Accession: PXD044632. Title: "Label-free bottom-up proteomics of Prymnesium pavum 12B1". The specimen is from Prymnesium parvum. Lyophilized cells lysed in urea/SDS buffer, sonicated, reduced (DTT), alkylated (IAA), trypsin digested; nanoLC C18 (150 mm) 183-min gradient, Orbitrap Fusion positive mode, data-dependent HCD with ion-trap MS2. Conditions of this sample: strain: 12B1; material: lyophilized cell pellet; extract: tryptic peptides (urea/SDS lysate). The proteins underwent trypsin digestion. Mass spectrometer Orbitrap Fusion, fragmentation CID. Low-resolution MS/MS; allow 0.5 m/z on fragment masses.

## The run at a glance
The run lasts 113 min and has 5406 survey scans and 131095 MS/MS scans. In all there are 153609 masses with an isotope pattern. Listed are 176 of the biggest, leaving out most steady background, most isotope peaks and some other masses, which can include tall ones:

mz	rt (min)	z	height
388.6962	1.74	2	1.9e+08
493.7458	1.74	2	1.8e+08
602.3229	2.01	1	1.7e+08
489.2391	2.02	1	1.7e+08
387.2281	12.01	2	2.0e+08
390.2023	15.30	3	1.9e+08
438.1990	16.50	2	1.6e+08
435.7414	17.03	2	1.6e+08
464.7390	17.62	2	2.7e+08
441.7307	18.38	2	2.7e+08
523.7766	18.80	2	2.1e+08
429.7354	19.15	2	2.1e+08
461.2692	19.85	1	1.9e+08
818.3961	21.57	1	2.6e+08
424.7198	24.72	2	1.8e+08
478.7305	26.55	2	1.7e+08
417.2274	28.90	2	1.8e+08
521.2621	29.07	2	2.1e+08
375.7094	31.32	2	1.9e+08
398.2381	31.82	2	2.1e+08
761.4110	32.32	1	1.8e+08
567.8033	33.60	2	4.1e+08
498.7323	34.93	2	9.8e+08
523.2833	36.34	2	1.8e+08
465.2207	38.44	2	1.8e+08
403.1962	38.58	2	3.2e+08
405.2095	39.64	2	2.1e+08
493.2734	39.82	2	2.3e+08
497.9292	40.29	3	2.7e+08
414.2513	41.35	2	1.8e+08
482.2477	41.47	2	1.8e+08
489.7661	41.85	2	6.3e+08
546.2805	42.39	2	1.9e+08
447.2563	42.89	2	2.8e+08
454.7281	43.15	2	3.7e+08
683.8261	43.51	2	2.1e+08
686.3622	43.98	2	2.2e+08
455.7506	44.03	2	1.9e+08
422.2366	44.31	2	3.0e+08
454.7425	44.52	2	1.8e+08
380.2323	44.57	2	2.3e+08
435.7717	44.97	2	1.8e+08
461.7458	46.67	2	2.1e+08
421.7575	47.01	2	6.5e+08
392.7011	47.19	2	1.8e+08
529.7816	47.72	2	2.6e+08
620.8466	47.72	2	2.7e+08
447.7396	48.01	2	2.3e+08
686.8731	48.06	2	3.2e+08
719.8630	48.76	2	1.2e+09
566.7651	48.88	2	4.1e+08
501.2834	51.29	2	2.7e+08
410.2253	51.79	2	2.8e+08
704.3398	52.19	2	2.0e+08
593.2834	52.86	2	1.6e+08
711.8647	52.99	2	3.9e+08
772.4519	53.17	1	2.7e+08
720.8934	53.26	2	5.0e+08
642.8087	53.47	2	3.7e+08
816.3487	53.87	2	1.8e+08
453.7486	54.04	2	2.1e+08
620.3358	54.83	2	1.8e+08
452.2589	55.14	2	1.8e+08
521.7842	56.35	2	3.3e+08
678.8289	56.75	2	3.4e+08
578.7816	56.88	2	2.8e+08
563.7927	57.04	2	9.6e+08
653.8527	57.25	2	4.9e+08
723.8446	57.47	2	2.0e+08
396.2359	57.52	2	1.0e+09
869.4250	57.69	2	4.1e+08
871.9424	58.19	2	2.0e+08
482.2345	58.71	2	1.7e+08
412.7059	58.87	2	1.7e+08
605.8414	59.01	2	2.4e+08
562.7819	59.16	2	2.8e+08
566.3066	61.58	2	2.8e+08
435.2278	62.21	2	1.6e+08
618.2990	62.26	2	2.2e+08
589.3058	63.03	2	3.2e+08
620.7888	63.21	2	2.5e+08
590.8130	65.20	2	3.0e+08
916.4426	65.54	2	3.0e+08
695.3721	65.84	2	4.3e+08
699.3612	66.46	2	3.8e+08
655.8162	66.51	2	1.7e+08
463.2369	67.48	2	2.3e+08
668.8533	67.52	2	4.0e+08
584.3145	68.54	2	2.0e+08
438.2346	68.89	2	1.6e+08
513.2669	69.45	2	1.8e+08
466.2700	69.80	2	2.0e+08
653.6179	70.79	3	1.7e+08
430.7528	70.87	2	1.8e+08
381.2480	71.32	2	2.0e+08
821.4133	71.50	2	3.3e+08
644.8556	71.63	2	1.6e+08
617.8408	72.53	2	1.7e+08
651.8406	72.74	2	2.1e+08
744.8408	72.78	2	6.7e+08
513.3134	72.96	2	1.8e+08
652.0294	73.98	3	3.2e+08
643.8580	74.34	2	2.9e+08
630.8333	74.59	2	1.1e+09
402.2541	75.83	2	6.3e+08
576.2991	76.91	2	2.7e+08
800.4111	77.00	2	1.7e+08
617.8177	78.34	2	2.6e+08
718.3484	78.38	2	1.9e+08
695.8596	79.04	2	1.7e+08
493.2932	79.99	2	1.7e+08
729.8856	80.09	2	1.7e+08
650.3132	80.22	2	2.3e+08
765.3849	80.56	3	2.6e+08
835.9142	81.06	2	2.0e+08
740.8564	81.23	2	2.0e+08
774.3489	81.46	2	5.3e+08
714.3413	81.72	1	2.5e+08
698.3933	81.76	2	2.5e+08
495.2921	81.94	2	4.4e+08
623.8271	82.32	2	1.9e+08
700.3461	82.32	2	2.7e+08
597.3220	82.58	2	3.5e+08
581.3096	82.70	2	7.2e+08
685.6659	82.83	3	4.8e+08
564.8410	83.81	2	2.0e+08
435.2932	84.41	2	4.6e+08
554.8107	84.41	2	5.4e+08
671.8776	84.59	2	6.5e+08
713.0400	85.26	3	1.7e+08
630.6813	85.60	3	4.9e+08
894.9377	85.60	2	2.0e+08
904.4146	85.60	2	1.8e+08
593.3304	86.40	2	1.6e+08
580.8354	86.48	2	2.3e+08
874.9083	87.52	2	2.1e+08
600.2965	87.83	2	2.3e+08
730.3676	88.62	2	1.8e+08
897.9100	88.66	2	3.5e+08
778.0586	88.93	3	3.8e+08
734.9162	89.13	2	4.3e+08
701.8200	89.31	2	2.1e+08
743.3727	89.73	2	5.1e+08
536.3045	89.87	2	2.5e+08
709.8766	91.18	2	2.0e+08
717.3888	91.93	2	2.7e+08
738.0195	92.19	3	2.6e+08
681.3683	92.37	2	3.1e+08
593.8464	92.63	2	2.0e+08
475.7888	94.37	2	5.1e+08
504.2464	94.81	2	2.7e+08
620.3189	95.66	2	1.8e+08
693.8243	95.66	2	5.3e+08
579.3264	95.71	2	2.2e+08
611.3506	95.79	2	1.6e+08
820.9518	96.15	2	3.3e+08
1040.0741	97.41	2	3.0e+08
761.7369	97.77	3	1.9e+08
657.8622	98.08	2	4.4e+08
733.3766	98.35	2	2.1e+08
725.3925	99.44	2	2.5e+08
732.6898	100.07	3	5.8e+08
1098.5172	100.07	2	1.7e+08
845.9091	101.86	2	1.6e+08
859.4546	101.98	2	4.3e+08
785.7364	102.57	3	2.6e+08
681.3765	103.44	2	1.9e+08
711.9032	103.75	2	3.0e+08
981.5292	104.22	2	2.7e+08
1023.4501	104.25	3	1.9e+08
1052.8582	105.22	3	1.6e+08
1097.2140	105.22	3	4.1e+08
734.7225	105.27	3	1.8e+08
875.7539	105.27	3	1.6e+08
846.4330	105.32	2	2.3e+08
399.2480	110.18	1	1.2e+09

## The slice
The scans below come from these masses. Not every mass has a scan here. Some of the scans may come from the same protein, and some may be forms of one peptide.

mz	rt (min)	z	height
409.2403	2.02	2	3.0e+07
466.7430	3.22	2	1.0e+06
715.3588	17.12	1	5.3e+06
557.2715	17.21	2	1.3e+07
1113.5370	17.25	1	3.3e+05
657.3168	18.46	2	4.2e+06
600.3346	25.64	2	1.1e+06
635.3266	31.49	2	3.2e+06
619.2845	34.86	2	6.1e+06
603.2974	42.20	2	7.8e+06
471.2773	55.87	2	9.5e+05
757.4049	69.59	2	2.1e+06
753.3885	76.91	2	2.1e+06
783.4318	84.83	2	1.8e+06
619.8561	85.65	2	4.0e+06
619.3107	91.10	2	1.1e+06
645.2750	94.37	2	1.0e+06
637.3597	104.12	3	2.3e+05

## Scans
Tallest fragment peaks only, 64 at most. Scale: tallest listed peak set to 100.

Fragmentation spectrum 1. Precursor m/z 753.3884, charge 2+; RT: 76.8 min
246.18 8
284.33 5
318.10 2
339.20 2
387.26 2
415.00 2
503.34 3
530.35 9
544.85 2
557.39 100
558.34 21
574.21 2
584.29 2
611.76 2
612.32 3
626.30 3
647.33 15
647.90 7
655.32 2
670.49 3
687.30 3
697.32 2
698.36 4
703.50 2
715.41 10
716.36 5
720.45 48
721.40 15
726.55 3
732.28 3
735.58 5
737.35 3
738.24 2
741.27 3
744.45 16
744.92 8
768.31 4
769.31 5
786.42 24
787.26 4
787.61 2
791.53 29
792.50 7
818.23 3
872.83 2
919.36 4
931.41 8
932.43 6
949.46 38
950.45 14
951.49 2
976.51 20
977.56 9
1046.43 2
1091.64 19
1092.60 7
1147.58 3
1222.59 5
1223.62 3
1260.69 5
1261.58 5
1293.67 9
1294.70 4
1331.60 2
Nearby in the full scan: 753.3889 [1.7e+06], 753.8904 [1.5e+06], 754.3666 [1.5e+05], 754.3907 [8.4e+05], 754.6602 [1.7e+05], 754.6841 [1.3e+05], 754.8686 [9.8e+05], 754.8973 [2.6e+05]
Call: LVAMDGQAYPTIAR
Assignment confidence: 99%
From: Thioredoxin domain-containing protein (AB1Y20_003538, A0AB34J512)
Matched peaks:
  246.18 y2
  284.33 b3
  387.26 a4
  530.35 b5
  557.39 y5
  558.34 y5 isotope
  647.33 y12^2
  698.36 b7-NH3
  703.50 y6-NH3
  715.41 b7
  716.36 b7 isotope
  720.45 y6
  721.40 y6 isotope
  744.45 p-H2O^2
  769.31 b8-NH3
  786.42 b8
  787.26 b8 isotope
  791.53 y7
  792.50 y7 isotope
  931.41 b9-H2O
  949.46 b9
  950.45 b9 isotope
  976.51 y9
  977.56 y9 isotope
  1046.43 b10
  1091.64 y10
  1092.60 y10 isotope
  1147.58 b11
  1222.59 y11
  1223.62 y11 isotope
  1260.69 b12
  1261.58 b12 isotope
  1293.67 y12
  1294.70 y12 isotope
  1331.60 b13

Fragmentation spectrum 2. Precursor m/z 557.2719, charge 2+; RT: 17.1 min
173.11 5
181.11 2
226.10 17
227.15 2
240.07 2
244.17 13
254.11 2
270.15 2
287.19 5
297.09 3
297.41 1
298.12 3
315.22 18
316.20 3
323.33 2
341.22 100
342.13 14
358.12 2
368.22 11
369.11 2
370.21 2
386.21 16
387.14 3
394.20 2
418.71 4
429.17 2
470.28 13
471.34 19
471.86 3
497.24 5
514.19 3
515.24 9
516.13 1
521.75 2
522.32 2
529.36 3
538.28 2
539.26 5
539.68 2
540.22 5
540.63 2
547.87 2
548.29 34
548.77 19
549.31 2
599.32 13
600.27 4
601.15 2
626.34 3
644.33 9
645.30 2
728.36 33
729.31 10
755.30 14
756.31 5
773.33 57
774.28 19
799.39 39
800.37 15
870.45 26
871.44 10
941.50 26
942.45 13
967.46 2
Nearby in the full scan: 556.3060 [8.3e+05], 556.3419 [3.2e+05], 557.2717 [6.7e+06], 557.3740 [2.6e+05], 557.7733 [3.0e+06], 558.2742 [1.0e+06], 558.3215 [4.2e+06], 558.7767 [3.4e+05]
Call: ATAAAEEEPPK
Assignment confidence: 99%
From: Sugar phosphate transporter domain-containing protein (AB1Y20_015494, A0AB34JY24)
Matched peaks:
  173.11 b2
  226.10 b3-H2O
  244.17 b3 or y2
  287.19 a4
  297.09 b4-H2O
  315.22 b4
  341.22 y3
  368.22 b5-H2O
  369.11 b5-H2O isotope
  386.21 b5
  387.14 b5 isotope
  470.28 y4
  471.34 y9^2
  497.24 b6-H2O
  515.24 b6
  516.13 b6 isotope
  521.75 y10^2
  548.29 p-H2O^2
  599.32 y5
  600.27 y5 isotope
  626.34 b7-H2O
  644.33 b7
  645.30 b7 isotope
  728.36 y6
  729.31 y6 isotope
  755.30 b8-H2O
  756.31 b8-H2O isotope
  773.33 b8
  774.28 b8 isotope
  799.39 y7
  800.37 y7 isotope
  870.45 y8 or b9
  941.50 y9
  942.45 y9 isotope
  967.46 b10

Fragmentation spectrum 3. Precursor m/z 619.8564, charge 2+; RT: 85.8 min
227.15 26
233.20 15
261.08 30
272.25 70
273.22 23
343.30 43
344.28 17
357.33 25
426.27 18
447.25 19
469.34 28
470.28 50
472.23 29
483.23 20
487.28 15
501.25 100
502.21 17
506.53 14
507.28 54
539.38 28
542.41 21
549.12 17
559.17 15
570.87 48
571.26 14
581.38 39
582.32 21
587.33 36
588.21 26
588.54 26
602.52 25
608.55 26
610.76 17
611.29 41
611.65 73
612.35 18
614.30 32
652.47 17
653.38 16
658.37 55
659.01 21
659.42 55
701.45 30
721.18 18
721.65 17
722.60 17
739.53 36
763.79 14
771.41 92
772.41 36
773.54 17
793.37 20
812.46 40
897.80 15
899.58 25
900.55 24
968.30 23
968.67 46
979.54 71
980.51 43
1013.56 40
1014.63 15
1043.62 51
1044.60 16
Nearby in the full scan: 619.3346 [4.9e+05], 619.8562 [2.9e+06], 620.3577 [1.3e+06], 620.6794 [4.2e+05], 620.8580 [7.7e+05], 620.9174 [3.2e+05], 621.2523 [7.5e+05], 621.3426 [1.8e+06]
Call: LLLQLADEAPR
Assignment confidence: 99%
From: Septin-type G domain-containing protein (AB1Y20_023589, A0AB34JH60)
Matched peaks:
  227.15 b2
  272.25 y2
  343.30 y3
  472.23 y4
  581.38 b5
  587.33 y5
  610.76 p-H2O^2
  652.47 b6
  658.37 y6
  771.41 y7
  772.41 y7 isotope
  899.58 y8

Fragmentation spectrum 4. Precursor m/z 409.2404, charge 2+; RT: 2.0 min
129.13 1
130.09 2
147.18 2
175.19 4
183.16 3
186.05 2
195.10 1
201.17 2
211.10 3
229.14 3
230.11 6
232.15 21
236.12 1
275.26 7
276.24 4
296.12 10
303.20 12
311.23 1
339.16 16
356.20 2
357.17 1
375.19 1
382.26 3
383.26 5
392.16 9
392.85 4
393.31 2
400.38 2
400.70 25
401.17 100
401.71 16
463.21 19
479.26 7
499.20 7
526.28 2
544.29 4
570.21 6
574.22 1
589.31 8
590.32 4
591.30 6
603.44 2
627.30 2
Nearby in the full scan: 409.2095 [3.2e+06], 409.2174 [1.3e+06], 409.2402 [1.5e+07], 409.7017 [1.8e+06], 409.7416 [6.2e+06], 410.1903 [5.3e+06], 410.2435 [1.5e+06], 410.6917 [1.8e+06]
Call: no peptide assigned

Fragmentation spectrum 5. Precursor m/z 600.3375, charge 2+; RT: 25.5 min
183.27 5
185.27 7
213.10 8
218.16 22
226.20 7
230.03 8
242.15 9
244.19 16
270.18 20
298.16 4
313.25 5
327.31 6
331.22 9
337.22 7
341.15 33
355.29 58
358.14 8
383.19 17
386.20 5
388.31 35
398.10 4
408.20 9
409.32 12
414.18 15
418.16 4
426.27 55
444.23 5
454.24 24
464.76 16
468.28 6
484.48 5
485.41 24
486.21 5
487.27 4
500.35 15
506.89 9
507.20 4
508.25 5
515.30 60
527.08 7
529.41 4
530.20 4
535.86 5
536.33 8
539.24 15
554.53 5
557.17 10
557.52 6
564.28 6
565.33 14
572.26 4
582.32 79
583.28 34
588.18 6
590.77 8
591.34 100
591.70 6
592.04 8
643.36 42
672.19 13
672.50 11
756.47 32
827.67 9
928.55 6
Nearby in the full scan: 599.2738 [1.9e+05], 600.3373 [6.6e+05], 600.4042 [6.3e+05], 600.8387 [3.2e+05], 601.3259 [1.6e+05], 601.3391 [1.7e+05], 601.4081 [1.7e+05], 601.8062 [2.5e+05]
Call: EAATALKPSGVR
Assignment confidence: 99%
From: Thioredoxin domain-containing protein (AB1Y20_003538, A0AB34J512)
Matched peaks:
  244.19 a3
  331.22 y3
  355.29 b4-H2O
  414.18 y8^2
  418.16 y4
  426.27 b5-H2O
  444.23 b5
  464.76 y9^2
  500.35 y10^2
  515.30 y5
  535.86 y11^2
  539.24 b6-H2O
  557.17 b6
  591.34 p-H2O^2
  643.36 y6
  756.47 y7
  827.67 y8
  928.55 y9

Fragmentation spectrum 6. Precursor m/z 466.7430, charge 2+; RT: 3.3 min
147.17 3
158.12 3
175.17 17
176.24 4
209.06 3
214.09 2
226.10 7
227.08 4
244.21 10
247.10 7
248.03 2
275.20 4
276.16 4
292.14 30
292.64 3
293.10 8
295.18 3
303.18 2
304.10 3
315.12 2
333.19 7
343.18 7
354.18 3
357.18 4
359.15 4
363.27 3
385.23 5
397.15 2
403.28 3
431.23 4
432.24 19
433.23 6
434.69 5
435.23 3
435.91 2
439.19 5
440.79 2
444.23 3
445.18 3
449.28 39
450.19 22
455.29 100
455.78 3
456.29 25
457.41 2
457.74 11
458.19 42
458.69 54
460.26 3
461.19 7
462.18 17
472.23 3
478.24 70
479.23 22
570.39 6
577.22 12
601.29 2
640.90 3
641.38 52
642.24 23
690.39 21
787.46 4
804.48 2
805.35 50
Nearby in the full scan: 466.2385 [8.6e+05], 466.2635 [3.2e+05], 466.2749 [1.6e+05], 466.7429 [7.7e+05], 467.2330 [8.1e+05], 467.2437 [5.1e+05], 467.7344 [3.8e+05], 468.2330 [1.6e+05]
Call: YKADPNPK
Assignment confidence: 99%
From: Proteasome alpha-type subunits domain-containing protein (AB1Y20_000909, A0AB34K656)
Matched peaks:
  147.17 y1
  244.21 y2
  275.20 b2-NH3
  292.14 b2
  363.27 b3
  455.29 y4
  458.19 p-H2O^2
  458.69 p-NH3^2
  460.26 b4-H2O
  461.19 b4-NH3
  478.24 b4
  479.23 b4 isotope
  570.39 y5
  641.38 y6
  642.24 y6 isotope

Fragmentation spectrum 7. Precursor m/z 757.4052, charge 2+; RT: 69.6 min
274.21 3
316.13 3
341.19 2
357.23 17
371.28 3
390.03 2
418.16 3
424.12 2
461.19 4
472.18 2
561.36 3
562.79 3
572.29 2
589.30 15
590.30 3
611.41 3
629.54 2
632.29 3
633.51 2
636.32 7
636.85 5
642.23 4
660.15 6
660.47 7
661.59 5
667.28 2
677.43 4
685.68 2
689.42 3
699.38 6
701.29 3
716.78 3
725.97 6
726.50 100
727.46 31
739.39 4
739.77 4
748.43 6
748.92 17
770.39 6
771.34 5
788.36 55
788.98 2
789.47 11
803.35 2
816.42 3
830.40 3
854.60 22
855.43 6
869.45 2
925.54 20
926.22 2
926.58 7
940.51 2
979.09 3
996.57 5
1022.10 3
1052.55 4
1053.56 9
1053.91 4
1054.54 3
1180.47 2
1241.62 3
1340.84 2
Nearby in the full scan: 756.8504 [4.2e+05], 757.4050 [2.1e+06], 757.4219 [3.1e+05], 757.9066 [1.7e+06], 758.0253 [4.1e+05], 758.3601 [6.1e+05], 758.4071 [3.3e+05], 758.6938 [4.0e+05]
Call: LEFAGAAQPGGAAVVR
Assignment confidence: 99%
From: Septin-type G domain-containing protein (AB1Y20_023589, A0AB34JH60)
Matched peaks:
  274.21 y2
  461.19 b4
  561.36 a6
  562.79 y13^2
  589.30 b6
  590.30 b6 isotope
  611.41 y7-H2O
  632.29 a7
  636.32 y14^2
  642.23 b7-H2O
  660.47 b7
  726.50 y8
  727.46 y8 isotope
  748.43 p-H2O^2
  770.39 b8-H2O
  788.36 b8
  854.60 y9
  855.43 y9 isotope
  925.54 y10
  996.57 y11
  1052.55 b12-H2O
  1053.56 y12

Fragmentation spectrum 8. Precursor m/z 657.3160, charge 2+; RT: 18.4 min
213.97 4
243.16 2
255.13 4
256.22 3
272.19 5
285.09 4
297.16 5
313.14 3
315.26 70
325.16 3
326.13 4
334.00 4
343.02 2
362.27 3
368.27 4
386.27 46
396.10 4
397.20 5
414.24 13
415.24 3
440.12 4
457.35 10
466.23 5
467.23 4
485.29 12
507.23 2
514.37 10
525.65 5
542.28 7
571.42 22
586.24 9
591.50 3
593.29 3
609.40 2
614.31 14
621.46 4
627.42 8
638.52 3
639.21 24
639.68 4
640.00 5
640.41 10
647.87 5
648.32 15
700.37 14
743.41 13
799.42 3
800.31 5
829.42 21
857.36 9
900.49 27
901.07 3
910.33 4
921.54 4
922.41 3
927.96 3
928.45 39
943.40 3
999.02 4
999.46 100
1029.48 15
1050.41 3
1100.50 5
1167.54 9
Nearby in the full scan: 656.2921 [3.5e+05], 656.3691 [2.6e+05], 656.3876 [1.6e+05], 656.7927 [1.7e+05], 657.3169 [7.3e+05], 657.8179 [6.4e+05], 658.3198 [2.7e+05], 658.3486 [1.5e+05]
Call: AAAAEAEEGGAAPAK
Assignment confidence: 99%
From: Thioredoxin domain-containing protein (AB1Y20_003538, A0AB34J512)
Matched peaks:
  285.09 b4
  297.16 y3-H2O
  315.26 y3
  368.27 y4-H2O
  386.27 y4
  414.24 b5
  457.35 y5
  485.29 b6
  514.37 y6
  571.42 y7
  586.24 y13^2 or a7
  614.31 b7
  648.32 p-H2O^2
  700.37 y8
  743.41 b8
  800.31 b9
  829.42 y9
  857.36 b10
  900.49 y10
  910.33 b11-H2O
  928.45 b11
  999.46 b12
  1029.48 y11
  1100.50 y12
  1167.54 b14

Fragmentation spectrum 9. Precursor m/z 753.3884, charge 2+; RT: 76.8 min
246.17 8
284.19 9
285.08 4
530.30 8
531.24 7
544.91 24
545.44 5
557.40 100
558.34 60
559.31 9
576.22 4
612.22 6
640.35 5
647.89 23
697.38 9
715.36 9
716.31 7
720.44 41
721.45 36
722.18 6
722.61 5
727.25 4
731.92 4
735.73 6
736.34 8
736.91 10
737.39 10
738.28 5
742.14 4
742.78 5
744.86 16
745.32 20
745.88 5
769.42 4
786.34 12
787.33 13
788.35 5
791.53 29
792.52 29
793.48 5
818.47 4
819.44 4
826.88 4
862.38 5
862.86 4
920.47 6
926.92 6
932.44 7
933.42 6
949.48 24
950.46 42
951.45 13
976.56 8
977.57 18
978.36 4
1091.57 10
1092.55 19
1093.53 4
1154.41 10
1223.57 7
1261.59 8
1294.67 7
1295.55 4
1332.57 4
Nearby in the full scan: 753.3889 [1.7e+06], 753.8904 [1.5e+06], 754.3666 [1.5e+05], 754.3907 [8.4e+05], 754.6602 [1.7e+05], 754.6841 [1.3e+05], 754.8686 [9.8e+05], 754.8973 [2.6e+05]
Same precursor as scan 1 and at about the same time. The peaks in common include that scan's b8, b9, y2, y5, y6, y7, y9 and y10.
Call: LVAMDGQAYPTIAR
Assignment confidence: 99%
From: Thioredoxin domain-containing protein (AB1Y20_003538, A0AB34J512)
Matched peaks:
  246.17 y2
  284.19 b3
  530.30 b5
  557.40 y5
  697.38 b7-H2O
  715.36 b7
  720.44 y6
  769.42 b8-NH3
  786.34 b8
  791.53 y7
  932.44 b9-NH3
  949.48 b9
  976.56 y9
  1091.57 y10

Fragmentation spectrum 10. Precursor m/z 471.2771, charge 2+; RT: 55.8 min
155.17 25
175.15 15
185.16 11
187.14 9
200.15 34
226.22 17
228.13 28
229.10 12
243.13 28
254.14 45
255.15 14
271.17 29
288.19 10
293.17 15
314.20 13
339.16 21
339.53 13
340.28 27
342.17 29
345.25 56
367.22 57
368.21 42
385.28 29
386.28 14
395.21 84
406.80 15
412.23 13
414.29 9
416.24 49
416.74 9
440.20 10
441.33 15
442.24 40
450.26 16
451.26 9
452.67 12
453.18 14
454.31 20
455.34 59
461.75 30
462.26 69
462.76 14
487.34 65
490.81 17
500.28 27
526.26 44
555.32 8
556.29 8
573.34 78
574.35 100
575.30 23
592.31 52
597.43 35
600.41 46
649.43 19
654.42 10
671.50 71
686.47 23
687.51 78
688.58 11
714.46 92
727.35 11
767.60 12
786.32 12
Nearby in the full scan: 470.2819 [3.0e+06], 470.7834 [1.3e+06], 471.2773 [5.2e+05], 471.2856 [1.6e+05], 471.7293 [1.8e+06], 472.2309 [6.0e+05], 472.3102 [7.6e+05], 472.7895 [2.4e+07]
Call: GGGVALAAGLR
Assignment confidence: 99%
From: Septin-type G domain-containing protein (AB1Y20_023589, A0AB34JH60)
Matched peaks:
  175.15 y1
  243.13 a4
  271.17 b4
  288.19 y2
  342.17 b5
  345.25 y3
  414.29 y9^2
  416.24 y4
  455.34 b6
  462.26 p-H2O^2
  487.34 y5
  526.26 b7
  597.43 b8
  600.41 y6
  654.42 b9
  671.50 y7
  767.60 b10

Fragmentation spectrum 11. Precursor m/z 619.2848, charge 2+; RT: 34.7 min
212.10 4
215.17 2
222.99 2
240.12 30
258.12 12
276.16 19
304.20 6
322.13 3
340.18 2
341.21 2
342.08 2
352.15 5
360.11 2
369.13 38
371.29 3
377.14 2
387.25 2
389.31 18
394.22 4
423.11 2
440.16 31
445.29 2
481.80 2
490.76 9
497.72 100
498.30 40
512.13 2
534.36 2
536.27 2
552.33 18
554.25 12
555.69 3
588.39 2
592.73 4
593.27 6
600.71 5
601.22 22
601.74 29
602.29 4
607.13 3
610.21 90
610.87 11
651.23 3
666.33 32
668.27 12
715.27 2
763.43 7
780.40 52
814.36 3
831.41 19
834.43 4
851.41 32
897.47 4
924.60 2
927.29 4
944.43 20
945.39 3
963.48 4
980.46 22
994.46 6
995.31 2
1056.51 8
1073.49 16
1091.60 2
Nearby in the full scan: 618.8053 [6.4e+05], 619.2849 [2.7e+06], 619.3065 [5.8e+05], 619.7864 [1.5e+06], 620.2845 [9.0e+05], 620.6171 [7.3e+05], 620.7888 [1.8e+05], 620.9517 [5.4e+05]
Call: EQEANNYLEK
Assignment confidence: 99%
From: Proteasome alpha-type subunits domain-containing protein (AB1Y20_000909, A0AB34K656)
Matched peaks:
  240.12 b2-H2O
  258.12 b2
  276.16 y2
  369.13 b3-H2O
  371.29 y3-H2O
  387.25 b3
  389.31 y3
  440.16 b4-H2O
  490.76 y8^2
  534.36 y4-H2O
  552.33 y4
  554.25 b5-H2O
  610.21 p-H2O^2
  666.33 y5
  668.27 b6-H2O
  763.43 y6-NH3
  780.40 y6
  831.41 b7-H2O
  834.43 y7-NH3
  851.41 y7
  944.43 b8-H2O
  963.48 y8-NH3
  980.46 y8
  1073.49 b9-H2O

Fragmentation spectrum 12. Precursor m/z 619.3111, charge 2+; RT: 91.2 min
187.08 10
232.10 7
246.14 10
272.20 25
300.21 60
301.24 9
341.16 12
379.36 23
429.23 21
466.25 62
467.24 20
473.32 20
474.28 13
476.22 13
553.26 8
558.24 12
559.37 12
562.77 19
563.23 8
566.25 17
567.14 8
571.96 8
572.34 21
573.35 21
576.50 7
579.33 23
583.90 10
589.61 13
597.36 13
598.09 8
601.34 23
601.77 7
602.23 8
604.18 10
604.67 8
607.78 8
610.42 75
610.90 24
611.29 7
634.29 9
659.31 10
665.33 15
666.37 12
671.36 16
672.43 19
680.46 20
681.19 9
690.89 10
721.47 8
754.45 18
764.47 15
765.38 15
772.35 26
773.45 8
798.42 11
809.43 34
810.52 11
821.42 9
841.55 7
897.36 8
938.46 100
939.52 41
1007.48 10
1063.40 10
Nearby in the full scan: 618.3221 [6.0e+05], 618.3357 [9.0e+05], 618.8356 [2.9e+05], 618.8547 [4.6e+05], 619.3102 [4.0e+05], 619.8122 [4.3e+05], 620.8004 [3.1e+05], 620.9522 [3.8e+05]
Call: LWEETISFGR
Assignment confidence: 99%
From: Uncharacterized protein (AB1Y20_020958, A0AB34JKX5)
Matched peaks:
  232.10 y2
  272.20 a2
  300.21 b2
  379.36 y3
  429.23 b3
  466.25 y4
  467.24 y4 isotope
  558.24 b4
  562.77 y9^2
  579.33 y5
  610.42 p-H2O^2
  659.31 b5
  680.46 y6
  754.45 b6-H2O
  772.35 b6
  773.45 b6 isotope
  809.43 y7
  810.52 y7 isotope
  841.55 b7-H2O
  938.46 y8
  939.52 y8 isotope
  1063.40 b9

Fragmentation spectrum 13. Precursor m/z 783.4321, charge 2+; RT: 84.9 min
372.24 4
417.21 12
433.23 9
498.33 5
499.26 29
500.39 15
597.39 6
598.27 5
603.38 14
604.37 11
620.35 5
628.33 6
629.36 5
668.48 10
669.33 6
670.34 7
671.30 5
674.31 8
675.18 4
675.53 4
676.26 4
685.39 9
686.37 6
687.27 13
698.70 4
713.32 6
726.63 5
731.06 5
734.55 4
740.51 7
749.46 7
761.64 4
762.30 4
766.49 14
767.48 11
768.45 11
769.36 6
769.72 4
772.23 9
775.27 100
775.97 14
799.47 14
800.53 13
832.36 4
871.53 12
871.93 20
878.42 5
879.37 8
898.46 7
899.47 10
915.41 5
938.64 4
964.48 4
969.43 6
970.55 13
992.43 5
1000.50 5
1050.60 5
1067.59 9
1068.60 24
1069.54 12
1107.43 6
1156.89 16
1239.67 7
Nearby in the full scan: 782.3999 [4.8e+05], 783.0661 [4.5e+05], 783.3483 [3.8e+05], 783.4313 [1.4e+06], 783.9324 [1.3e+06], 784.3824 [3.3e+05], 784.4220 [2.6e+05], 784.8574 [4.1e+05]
Call: LGDVIVAVNGEPLGGR
Assignment confidence: 99%
From: Septin-type G domain-containing protein (AB1Y20_023589, A0AB34JH60)
Matched peaks:
  498.33 b5
  499.26 y5
  597.39 b6
  628.33 y6
  668.48 b7
  685.39 y7
  749.46 b8-H2O
  775.27 p-NH3^2
  799.47 y8
  898.46 y9
  938.64 b10
  1067.59 b11
  1068.60 y11
  1069.54 y11 isotope

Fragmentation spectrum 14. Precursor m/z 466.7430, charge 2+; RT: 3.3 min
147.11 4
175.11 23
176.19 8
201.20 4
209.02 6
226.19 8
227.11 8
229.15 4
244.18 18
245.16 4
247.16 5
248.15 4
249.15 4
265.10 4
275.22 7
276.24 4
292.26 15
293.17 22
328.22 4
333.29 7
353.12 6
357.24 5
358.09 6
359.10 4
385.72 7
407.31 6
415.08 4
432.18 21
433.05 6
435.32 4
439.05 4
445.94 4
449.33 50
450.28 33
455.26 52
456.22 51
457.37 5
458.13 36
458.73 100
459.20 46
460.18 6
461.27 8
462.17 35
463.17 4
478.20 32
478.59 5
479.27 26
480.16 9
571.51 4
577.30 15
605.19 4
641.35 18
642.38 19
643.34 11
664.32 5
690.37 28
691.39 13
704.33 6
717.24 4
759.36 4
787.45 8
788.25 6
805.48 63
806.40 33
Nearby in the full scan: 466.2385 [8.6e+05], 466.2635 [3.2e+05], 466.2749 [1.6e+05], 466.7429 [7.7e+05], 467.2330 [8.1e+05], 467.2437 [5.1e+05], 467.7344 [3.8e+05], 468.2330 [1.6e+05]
The same precursor as scan 6 and at about the same time. Shared peaks include that scan's b2, b4, y1, y2, y4 and y6.
Call: YKADPNPK
Assignment confidence: 98%
From: Proteasome alpha-type subunits domain-containing protein (AB1Y20_000909, A0AB34K656)
Matched peaks:
  147.11 y1
  226.19 y2-H2O
  244.18 y2
  275.22 b2-NH3
  292.26 b2
  455.26 y4
  458.13 p-H2O^2
  458.73 p-NH3^2
  461.27 b4-NH3
  478.20 b4
  641.35 y6

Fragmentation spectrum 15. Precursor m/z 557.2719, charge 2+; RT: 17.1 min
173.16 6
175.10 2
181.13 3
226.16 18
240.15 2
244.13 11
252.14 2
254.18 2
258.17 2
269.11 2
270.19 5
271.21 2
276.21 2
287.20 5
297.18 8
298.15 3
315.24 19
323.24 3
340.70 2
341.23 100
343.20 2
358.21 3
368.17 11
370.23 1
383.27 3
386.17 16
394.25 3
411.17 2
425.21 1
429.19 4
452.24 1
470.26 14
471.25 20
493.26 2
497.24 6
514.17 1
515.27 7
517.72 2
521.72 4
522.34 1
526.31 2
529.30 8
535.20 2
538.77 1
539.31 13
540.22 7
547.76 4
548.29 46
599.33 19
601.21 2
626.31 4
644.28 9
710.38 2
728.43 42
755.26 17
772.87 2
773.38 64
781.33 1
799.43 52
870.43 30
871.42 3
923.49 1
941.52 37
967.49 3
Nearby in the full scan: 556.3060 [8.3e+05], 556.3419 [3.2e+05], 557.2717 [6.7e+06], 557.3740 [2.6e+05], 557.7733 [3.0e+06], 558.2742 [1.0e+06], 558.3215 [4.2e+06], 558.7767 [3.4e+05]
The same precursor as scan 2 and at about the same time. The peaks in common include scan 2's y3, y4, y5, y6, y7, y9, y9^2 and y10^2.
Call: ATAAAEEEPPK
Assignment confidence: 99%
From: Sugar phosphate transporter domain-containing protein (AB1Y20_015494, A0AB34JY24)
Matched peaks:
  173.16 b2
  226.16 b3-H2O or y2-H2O
  244.13 b3 or y2
  287.20 a4
  297.18 b4-H2O
  315.24 b4
  323.24 y3-H2O
  341.23 y3
  358.21 a5
  368.17 b5-H2O
  386.17 b5
  470.26 y4
  471.25 y9^2
  497.24 b6-H2O
  515.27 b6
  521.72 y10^2
  548.29 p-H2O^2
  599.33 y5
  626.31 b7-H2O
  644.28 b7
  728.43 y6
  755.26 b8-H2O
  773.38 b8
  799.43 y7
  870.43 y8
  871.42 y8 isotope
  941.52 y9
  967.49 b10

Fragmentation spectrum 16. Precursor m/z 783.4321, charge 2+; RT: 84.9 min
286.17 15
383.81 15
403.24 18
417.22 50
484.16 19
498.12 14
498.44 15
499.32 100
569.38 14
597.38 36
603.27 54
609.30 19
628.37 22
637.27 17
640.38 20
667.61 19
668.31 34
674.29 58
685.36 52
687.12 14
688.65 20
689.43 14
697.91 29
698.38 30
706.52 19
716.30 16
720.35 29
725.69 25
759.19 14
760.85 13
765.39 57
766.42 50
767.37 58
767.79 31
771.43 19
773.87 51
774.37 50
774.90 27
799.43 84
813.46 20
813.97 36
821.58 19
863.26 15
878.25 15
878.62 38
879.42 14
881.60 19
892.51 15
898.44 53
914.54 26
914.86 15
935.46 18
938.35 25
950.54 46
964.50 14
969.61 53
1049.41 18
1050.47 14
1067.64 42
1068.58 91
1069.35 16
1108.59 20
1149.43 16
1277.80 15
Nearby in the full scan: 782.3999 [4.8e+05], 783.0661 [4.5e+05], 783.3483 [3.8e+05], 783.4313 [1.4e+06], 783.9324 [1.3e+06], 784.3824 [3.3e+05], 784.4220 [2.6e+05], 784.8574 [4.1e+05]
Same precursor as scan 13 and at about the same time. Shared peaks include that scan's b6, b11, y5, y6, y7, y8, y9 and y11.
Call: LGDVIVAVNGEPLGGR
Assignment confidence: 99%
From: Septin-type G domain-containing protein (AB1Y20_023589, A0AB34JH60)
Matched peaks:
  286.17 b3
  498.44 b5
  499.32 y5
  569.38 a6
  597.38 b6
  628.37 y6
  640.38 a7
  668.31 b7 or y7-NH3
  685.36 y7
  698.38 y14^2
  767.37 b8
  774.37 p-H2O^2
  799.43 y8
  881.60 b9
  898.44 y9
  969.61 y10
  1067.64 b11
  1068.58 y11
  1277.80 b13

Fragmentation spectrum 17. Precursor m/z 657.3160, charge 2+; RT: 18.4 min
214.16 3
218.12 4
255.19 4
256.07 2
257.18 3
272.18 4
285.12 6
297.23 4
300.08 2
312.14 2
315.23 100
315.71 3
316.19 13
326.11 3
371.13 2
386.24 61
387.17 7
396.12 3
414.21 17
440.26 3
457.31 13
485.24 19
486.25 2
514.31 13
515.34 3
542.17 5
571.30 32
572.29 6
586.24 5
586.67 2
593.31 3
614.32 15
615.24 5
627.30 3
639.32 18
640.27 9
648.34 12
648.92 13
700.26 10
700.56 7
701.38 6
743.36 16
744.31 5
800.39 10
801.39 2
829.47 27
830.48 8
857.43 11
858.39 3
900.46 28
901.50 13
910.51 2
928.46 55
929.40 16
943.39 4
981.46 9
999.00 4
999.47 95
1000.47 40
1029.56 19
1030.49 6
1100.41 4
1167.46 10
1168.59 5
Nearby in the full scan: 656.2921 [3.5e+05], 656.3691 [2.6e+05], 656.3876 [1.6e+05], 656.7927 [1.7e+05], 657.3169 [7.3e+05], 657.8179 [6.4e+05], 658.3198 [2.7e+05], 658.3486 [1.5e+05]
The same precursor as scan 8 and at about the same time. The peaks in common include scan 8's y4, y5, y6, y7, y8, y9, y10 and y11.
Call: AAAAEAEEGGAAPAK
Assignment confidence: 99%
From: Thioredoxin domain-containing protein (AB1Y20_003538, A0AB34J512)
Matched peaks:
  214.16 b3
  218.12 y2
  257.18 a4
  285.12 b4
  297.23 y3-H2O
  315.23 y3
  386.24 y4
  387.17 y4 isotope
  396.12 b5-H2O
  414.21 b5
  440.26 y5-NH3
  457.31 y5
  485.24 b6
  486.25 b6 isotope
  514.31 y6
  571.30 y7
  572.29 y7 isotope
  614.32 b7
  615.24 b7 isotope
  648.34 p-H2O^2
  700.26 y8
  743.36 b8
  744.31 b8 isotope
  800.39 b9
  801.39 b9 isotope
  829.47 y9
  830.48 y9 isotope
  857.43 b10
  858.39 b10 isotope
  900.46 y10
  901.50 y10 isotope
  910.51 b11-H2O
  928.46 b11
  929.40 b11 isotope
  981.46 b12-H2O
  999.47 b12
  1000.47 b12 isotope
  1029.56 y11
  1030.49 y11 isotope
  1167.46 b14
  1168.59 b14 isotope

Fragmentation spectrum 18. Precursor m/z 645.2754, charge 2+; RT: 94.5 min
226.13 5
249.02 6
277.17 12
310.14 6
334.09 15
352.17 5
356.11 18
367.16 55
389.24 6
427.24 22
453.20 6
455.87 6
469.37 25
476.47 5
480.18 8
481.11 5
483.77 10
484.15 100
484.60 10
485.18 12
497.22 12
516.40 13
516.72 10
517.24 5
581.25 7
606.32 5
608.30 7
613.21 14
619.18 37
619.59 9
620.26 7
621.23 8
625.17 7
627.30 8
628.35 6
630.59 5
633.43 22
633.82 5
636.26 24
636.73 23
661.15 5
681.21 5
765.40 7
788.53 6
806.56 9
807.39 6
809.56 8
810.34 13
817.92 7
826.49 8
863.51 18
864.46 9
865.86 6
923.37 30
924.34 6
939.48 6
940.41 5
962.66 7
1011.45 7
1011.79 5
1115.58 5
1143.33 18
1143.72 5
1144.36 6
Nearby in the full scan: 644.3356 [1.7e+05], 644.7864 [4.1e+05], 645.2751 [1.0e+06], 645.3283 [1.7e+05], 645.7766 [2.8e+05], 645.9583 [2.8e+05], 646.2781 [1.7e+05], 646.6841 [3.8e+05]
Call: C(+39.99)DPAGYYIGYK
Assignment confidence: 75%
From: Proteasome alpha-type subunits domain-containing protein (AB1Y20_000909, A0AB34K656), if the peptide is right
Matched peaks:
  310.14 y2
  356.11 b3
  367.16 y3
  427.24 b4
  480.18 y4
  484.15 b5
  516.40 y9^2
  619.18 a6
  636.26 p-H2O^2
  806.56 y6
  807.39 y6 isotope
  810.34 b7
  863.51 y7
  864.46 y7 isotope
  923.37 b8
  924.34 b8 isotope
  1143.33 b10

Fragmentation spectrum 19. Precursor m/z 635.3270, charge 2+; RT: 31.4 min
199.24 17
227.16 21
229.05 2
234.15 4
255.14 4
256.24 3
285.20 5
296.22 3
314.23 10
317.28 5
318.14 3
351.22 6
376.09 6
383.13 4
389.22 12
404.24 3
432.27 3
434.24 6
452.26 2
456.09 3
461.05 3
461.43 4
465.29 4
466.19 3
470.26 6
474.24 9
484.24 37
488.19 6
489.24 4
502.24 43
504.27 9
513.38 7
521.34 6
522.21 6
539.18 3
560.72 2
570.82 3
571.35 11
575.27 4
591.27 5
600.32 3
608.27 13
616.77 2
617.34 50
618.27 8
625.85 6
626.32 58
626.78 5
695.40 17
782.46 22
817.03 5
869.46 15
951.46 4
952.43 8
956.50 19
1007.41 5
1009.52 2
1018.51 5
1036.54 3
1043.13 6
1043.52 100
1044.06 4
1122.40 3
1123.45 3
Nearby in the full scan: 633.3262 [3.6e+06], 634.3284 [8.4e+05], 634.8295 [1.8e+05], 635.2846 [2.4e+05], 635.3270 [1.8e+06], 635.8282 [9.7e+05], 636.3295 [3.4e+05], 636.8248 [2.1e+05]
Call: LLSSSSSSSSLSK
Assignment confidence: 99%
From: Uncharacterized protein (AB1Y20_020958, A0AB34JKX5)
Matched peaks:
  199.24 a2
  227.16 b2
  234.15 y2
  296.22 b3-H2O
  314.23 b3
  434.24 y4
  470.26 b5-H2O
  504.27 y5-NH3
  521.34 y5
  575.27 b6
  591.27 y6-NH3
  608.27 y6
  626.32 p-H2O^2
  695.40 y7
  782.46 y8
  869.46 y9
  956.50 y10
  1018.51 b11-H2O
  1036.54 b11
  1043.52 y11

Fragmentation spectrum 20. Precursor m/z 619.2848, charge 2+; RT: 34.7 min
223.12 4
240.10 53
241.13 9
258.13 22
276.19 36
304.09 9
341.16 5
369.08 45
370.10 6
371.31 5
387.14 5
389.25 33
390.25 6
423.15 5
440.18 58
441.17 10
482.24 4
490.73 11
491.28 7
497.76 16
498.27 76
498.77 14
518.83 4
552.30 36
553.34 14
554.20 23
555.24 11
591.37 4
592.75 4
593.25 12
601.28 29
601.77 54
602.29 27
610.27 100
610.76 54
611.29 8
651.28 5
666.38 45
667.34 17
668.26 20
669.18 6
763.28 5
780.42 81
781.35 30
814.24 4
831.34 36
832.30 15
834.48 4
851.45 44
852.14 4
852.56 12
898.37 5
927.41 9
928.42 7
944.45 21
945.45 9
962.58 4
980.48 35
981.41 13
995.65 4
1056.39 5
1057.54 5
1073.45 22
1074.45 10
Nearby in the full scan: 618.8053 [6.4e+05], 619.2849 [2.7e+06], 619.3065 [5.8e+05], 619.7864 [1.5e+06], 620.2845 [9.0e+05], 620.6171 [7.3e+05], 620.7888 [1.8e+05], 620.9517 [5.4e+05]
Same precursor as scan 11 and at about the same time. Shared peaks include scan 11's y2, y3, y4, y5, y6, y7, y8 and y8^2.
Call: EQEANNYLEK
Assignment confidence: 99%
From: Proteasome alpha-type subunits domain-containing protein (AB1Y20_000909, A0AB34K656)
Matched peaks:
  240.10 b2-H2O
  258.13 b2
  276.19 y2
  369.08 b3-H2O
  387.14 b3
  389.25 y3
  390.25 y3 isotope
  440.18 b4-H2O
  490.73 y8^2
  552.30 y4
  553.34 y4 isotope
  554.20 b5-H2O
  610.27 p-H2O^2
  666.38 y5
  667.34 y5 isotope
  668.26 b6-H2O
  780.42 y6
  781.35 y6 isotope
  831.34 b7-H2O
  834.48 y7-NH3
  851.45 y7
  944.45 b8-H2O
  980.48 y8
  981.41 y8 isotope
  1073.45 b9-H2O

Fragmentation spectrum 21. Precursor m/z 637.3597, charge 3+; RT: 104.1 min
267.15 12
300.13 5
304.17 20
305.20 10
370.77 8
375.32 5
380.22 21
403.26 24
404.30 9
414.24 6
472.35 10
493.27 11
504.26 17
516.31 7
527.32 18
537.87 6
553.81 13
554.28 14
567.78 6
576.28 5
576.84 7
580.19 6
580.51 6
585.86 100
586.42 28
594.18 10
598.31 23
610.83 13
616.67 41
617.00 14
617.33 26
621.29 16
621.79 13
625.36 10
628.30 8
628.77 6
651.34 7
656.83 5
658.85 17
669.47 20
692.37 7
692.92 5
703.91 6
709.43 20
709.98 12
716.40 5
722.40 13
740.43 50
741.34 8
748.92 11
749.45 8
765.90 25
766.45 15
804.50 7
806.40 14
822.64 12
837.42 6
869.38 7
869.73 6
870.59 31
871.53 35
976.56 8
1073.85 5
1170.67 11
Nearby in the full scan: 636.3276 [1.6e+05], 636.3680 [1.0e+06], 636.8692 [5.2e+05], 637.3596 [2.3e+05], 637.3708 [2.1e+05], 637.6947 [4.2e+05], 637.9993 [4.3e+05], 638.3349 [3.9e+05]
Call: AAASLLAAAPPPYVLTVER
Assignment confidence: 99%
From: Septin-type G domain-containing protein (AB1Y20_023589, A0AB34JH60)
Matched peaks:
  304.17 y2
  370.77 b9^2
  403.26 y3
  404.30 y3 isotope
  414.24 b5
  504.26 y4
  516.31 b12^2
  527.32 b6
  576.84 y10-H2O^2
  585.86 y10^2
  598.31 b7 or b13^2
  617.33 y5
  621.29 y11^2
  651.34 b8-H2O
  656.83 y12^2
  669.47 b8
  692.37 y13^2
  703.91 b15^2
  716.40 y6
  722.40 b9-H2O
  740.43 b9
  741.34 b9 isotope
  748.92 y14^2
  837.42 b10
  976.56 y8
  1170.67 y10

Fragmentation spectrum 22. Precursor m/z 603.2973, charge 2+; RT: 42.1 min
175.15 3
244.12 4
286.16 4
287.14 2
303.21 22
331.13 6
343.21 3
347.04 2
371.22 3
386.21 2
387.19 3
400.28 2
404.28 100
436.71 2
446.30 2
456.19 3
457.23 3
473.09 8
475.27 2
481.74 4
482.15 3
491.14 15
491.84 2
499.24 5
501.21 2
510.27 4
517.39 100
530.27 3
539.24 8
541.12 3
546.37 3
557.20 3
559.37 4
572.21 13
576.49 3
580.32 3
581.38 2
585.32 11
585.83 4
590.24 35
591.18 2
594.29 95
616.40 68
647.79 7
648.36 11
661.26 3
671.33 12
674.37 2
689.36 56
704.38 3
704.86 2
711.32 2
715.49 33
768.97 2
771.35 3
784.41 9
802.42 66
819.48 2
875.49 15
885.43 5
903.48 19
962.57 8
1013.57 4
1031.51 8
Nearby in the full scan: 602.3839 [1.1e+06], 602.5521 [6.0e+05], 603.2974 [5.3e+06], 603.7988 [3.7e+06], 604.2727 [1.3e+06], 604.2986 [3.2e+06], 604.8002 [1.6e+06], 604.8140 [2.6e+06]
Call: GADSC(+57.02)VVLTQR
Assignment confidence: 99%
From: Proteasome alpha-type subunits domain-containing protein (AB1Y20_000909, A0AB34K656)
Matched peaks:
  175.15 y1
  244.12 b3
  286.16 y2-NH3
  303.21 y2
  331.13 b4
  386.21 y3-H2O
  387.19 y3-NH3
  404.28 y3
  473.09 b5-H2O
  491.14 b5
  499.24 y4-H2O
  517.39 y4
  572.21 b6-H2O
  590.24 b6
  591.18 b6 isotope
  594.29 p-H2O^2
  616.40 y5
  671.33 b7-H2O
  689.36 b7
  715.49 y6
  784.41 b8-H2O
  802.42 b8
  875.49 y7
  885.43 b9-H2O
  903.48 b9
  962.57 y8
  1013.57 b10-H2O
  1031.51 b10

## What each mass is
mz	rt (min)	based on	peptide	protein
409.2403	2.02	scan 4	not assigned	-
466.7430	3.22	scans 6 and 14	YKADPNPK	Proteasome alpha-type subunits domain-containing protein (A0AB34K656)
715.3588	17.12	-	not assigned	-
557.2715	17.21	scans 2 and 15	ATAAAEEEPPK	Sugar phosphate transporter domain-containing protein (A0AB34JY24)
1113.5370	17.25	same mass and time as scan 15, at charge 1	ATAAAEEEPPK	Sugar phosphate transporter domain-containing protein (A0AB34JY24)
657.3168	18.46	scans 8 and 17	AAAAEAEEGGAAPAK	Thioredoxin domain-containing protein (A0AB34J512)
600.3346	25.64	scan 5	EAATALKPSGVR	Thioredoxin domain-containing protein (A0AB34J512)
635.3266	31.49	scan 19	LLSSSSSSSSLSK	Uncharacterized protein (A0AB34JKX5)
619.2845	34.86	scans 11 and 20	EQEANNYLEK	Proteasome alpha-type subunits domain-containing protein (A0AB34K656)
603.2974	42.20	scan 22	GADSC(+57.02)VVLTQR	Proteasome alpha-type subunits domain-containing protein (A0AB34K656)
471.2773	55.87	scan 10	GGGVALAAGLR	Septin-type G domain-containing protein (A0AB34JH60)
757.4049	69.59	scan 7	LEFAGAAQPGGAAVVR	Septin-type G domain-containing protein (A0AB34JH60)
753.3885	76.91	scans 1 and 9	LVAMDGQAYPTIAR	Thioredoxin domain-containing protein (A0AB34J512)
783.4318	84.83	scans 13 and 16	LGDVIVAVNGEPLGGR	Septin-type G domain-containing protein (A0AB34JH60)
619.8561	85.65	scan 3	LLLQLADEAPR	Septin-type G domain-containing protein (A0AB34JH60)
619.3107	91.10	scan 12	LWEETISFGR	Uncharacterized protein (A0AB34JKX5)
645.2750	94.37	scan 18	C(+39.99)DPAGYYIGYK (uncertain)	Proteasome alpha-type subunits domain-containing protein (A0AB34K656), if the peptide is right
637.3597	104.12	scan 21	AAASLLAAAPPPYVLTVER	Septin-type G domain-containing protein (A0AB34JH60)

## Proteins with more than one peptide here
- Scans 1, 5, 8, 9 and 17: 3 peptides of Thioredoxin domain-containing protein (AB1Y20_003538, A0AB34J512). These scans cover residues 199-224 and 275-289 of its 331 residues.
- Scans 3, 7, 10, 13, 16 and 21: 5 peptides of Septin-type G domain-containing protein (AB1Y20_023589, A0AB34JH60). These scans cover residues 80-114, 126-136, 166-176 and 259-274 of its 1145 residues.
- Scans 6, 11, 14, 20 and 22: 3 peptides of Proteasome alpha-type subunits domain-containing protein (AB1Y20_000909, A0AB34K656). These scans cover residues 114-124, 245-254 and 256-263 of its 328 residues. Scan 18 may belong here too.
- Scans 12 and 19: 2 peptides of Uncharacterized protein (AB1Y20_020958, A0AB34JKX5). These scans cover residues 29-41 and 83-92 of its 93 residues.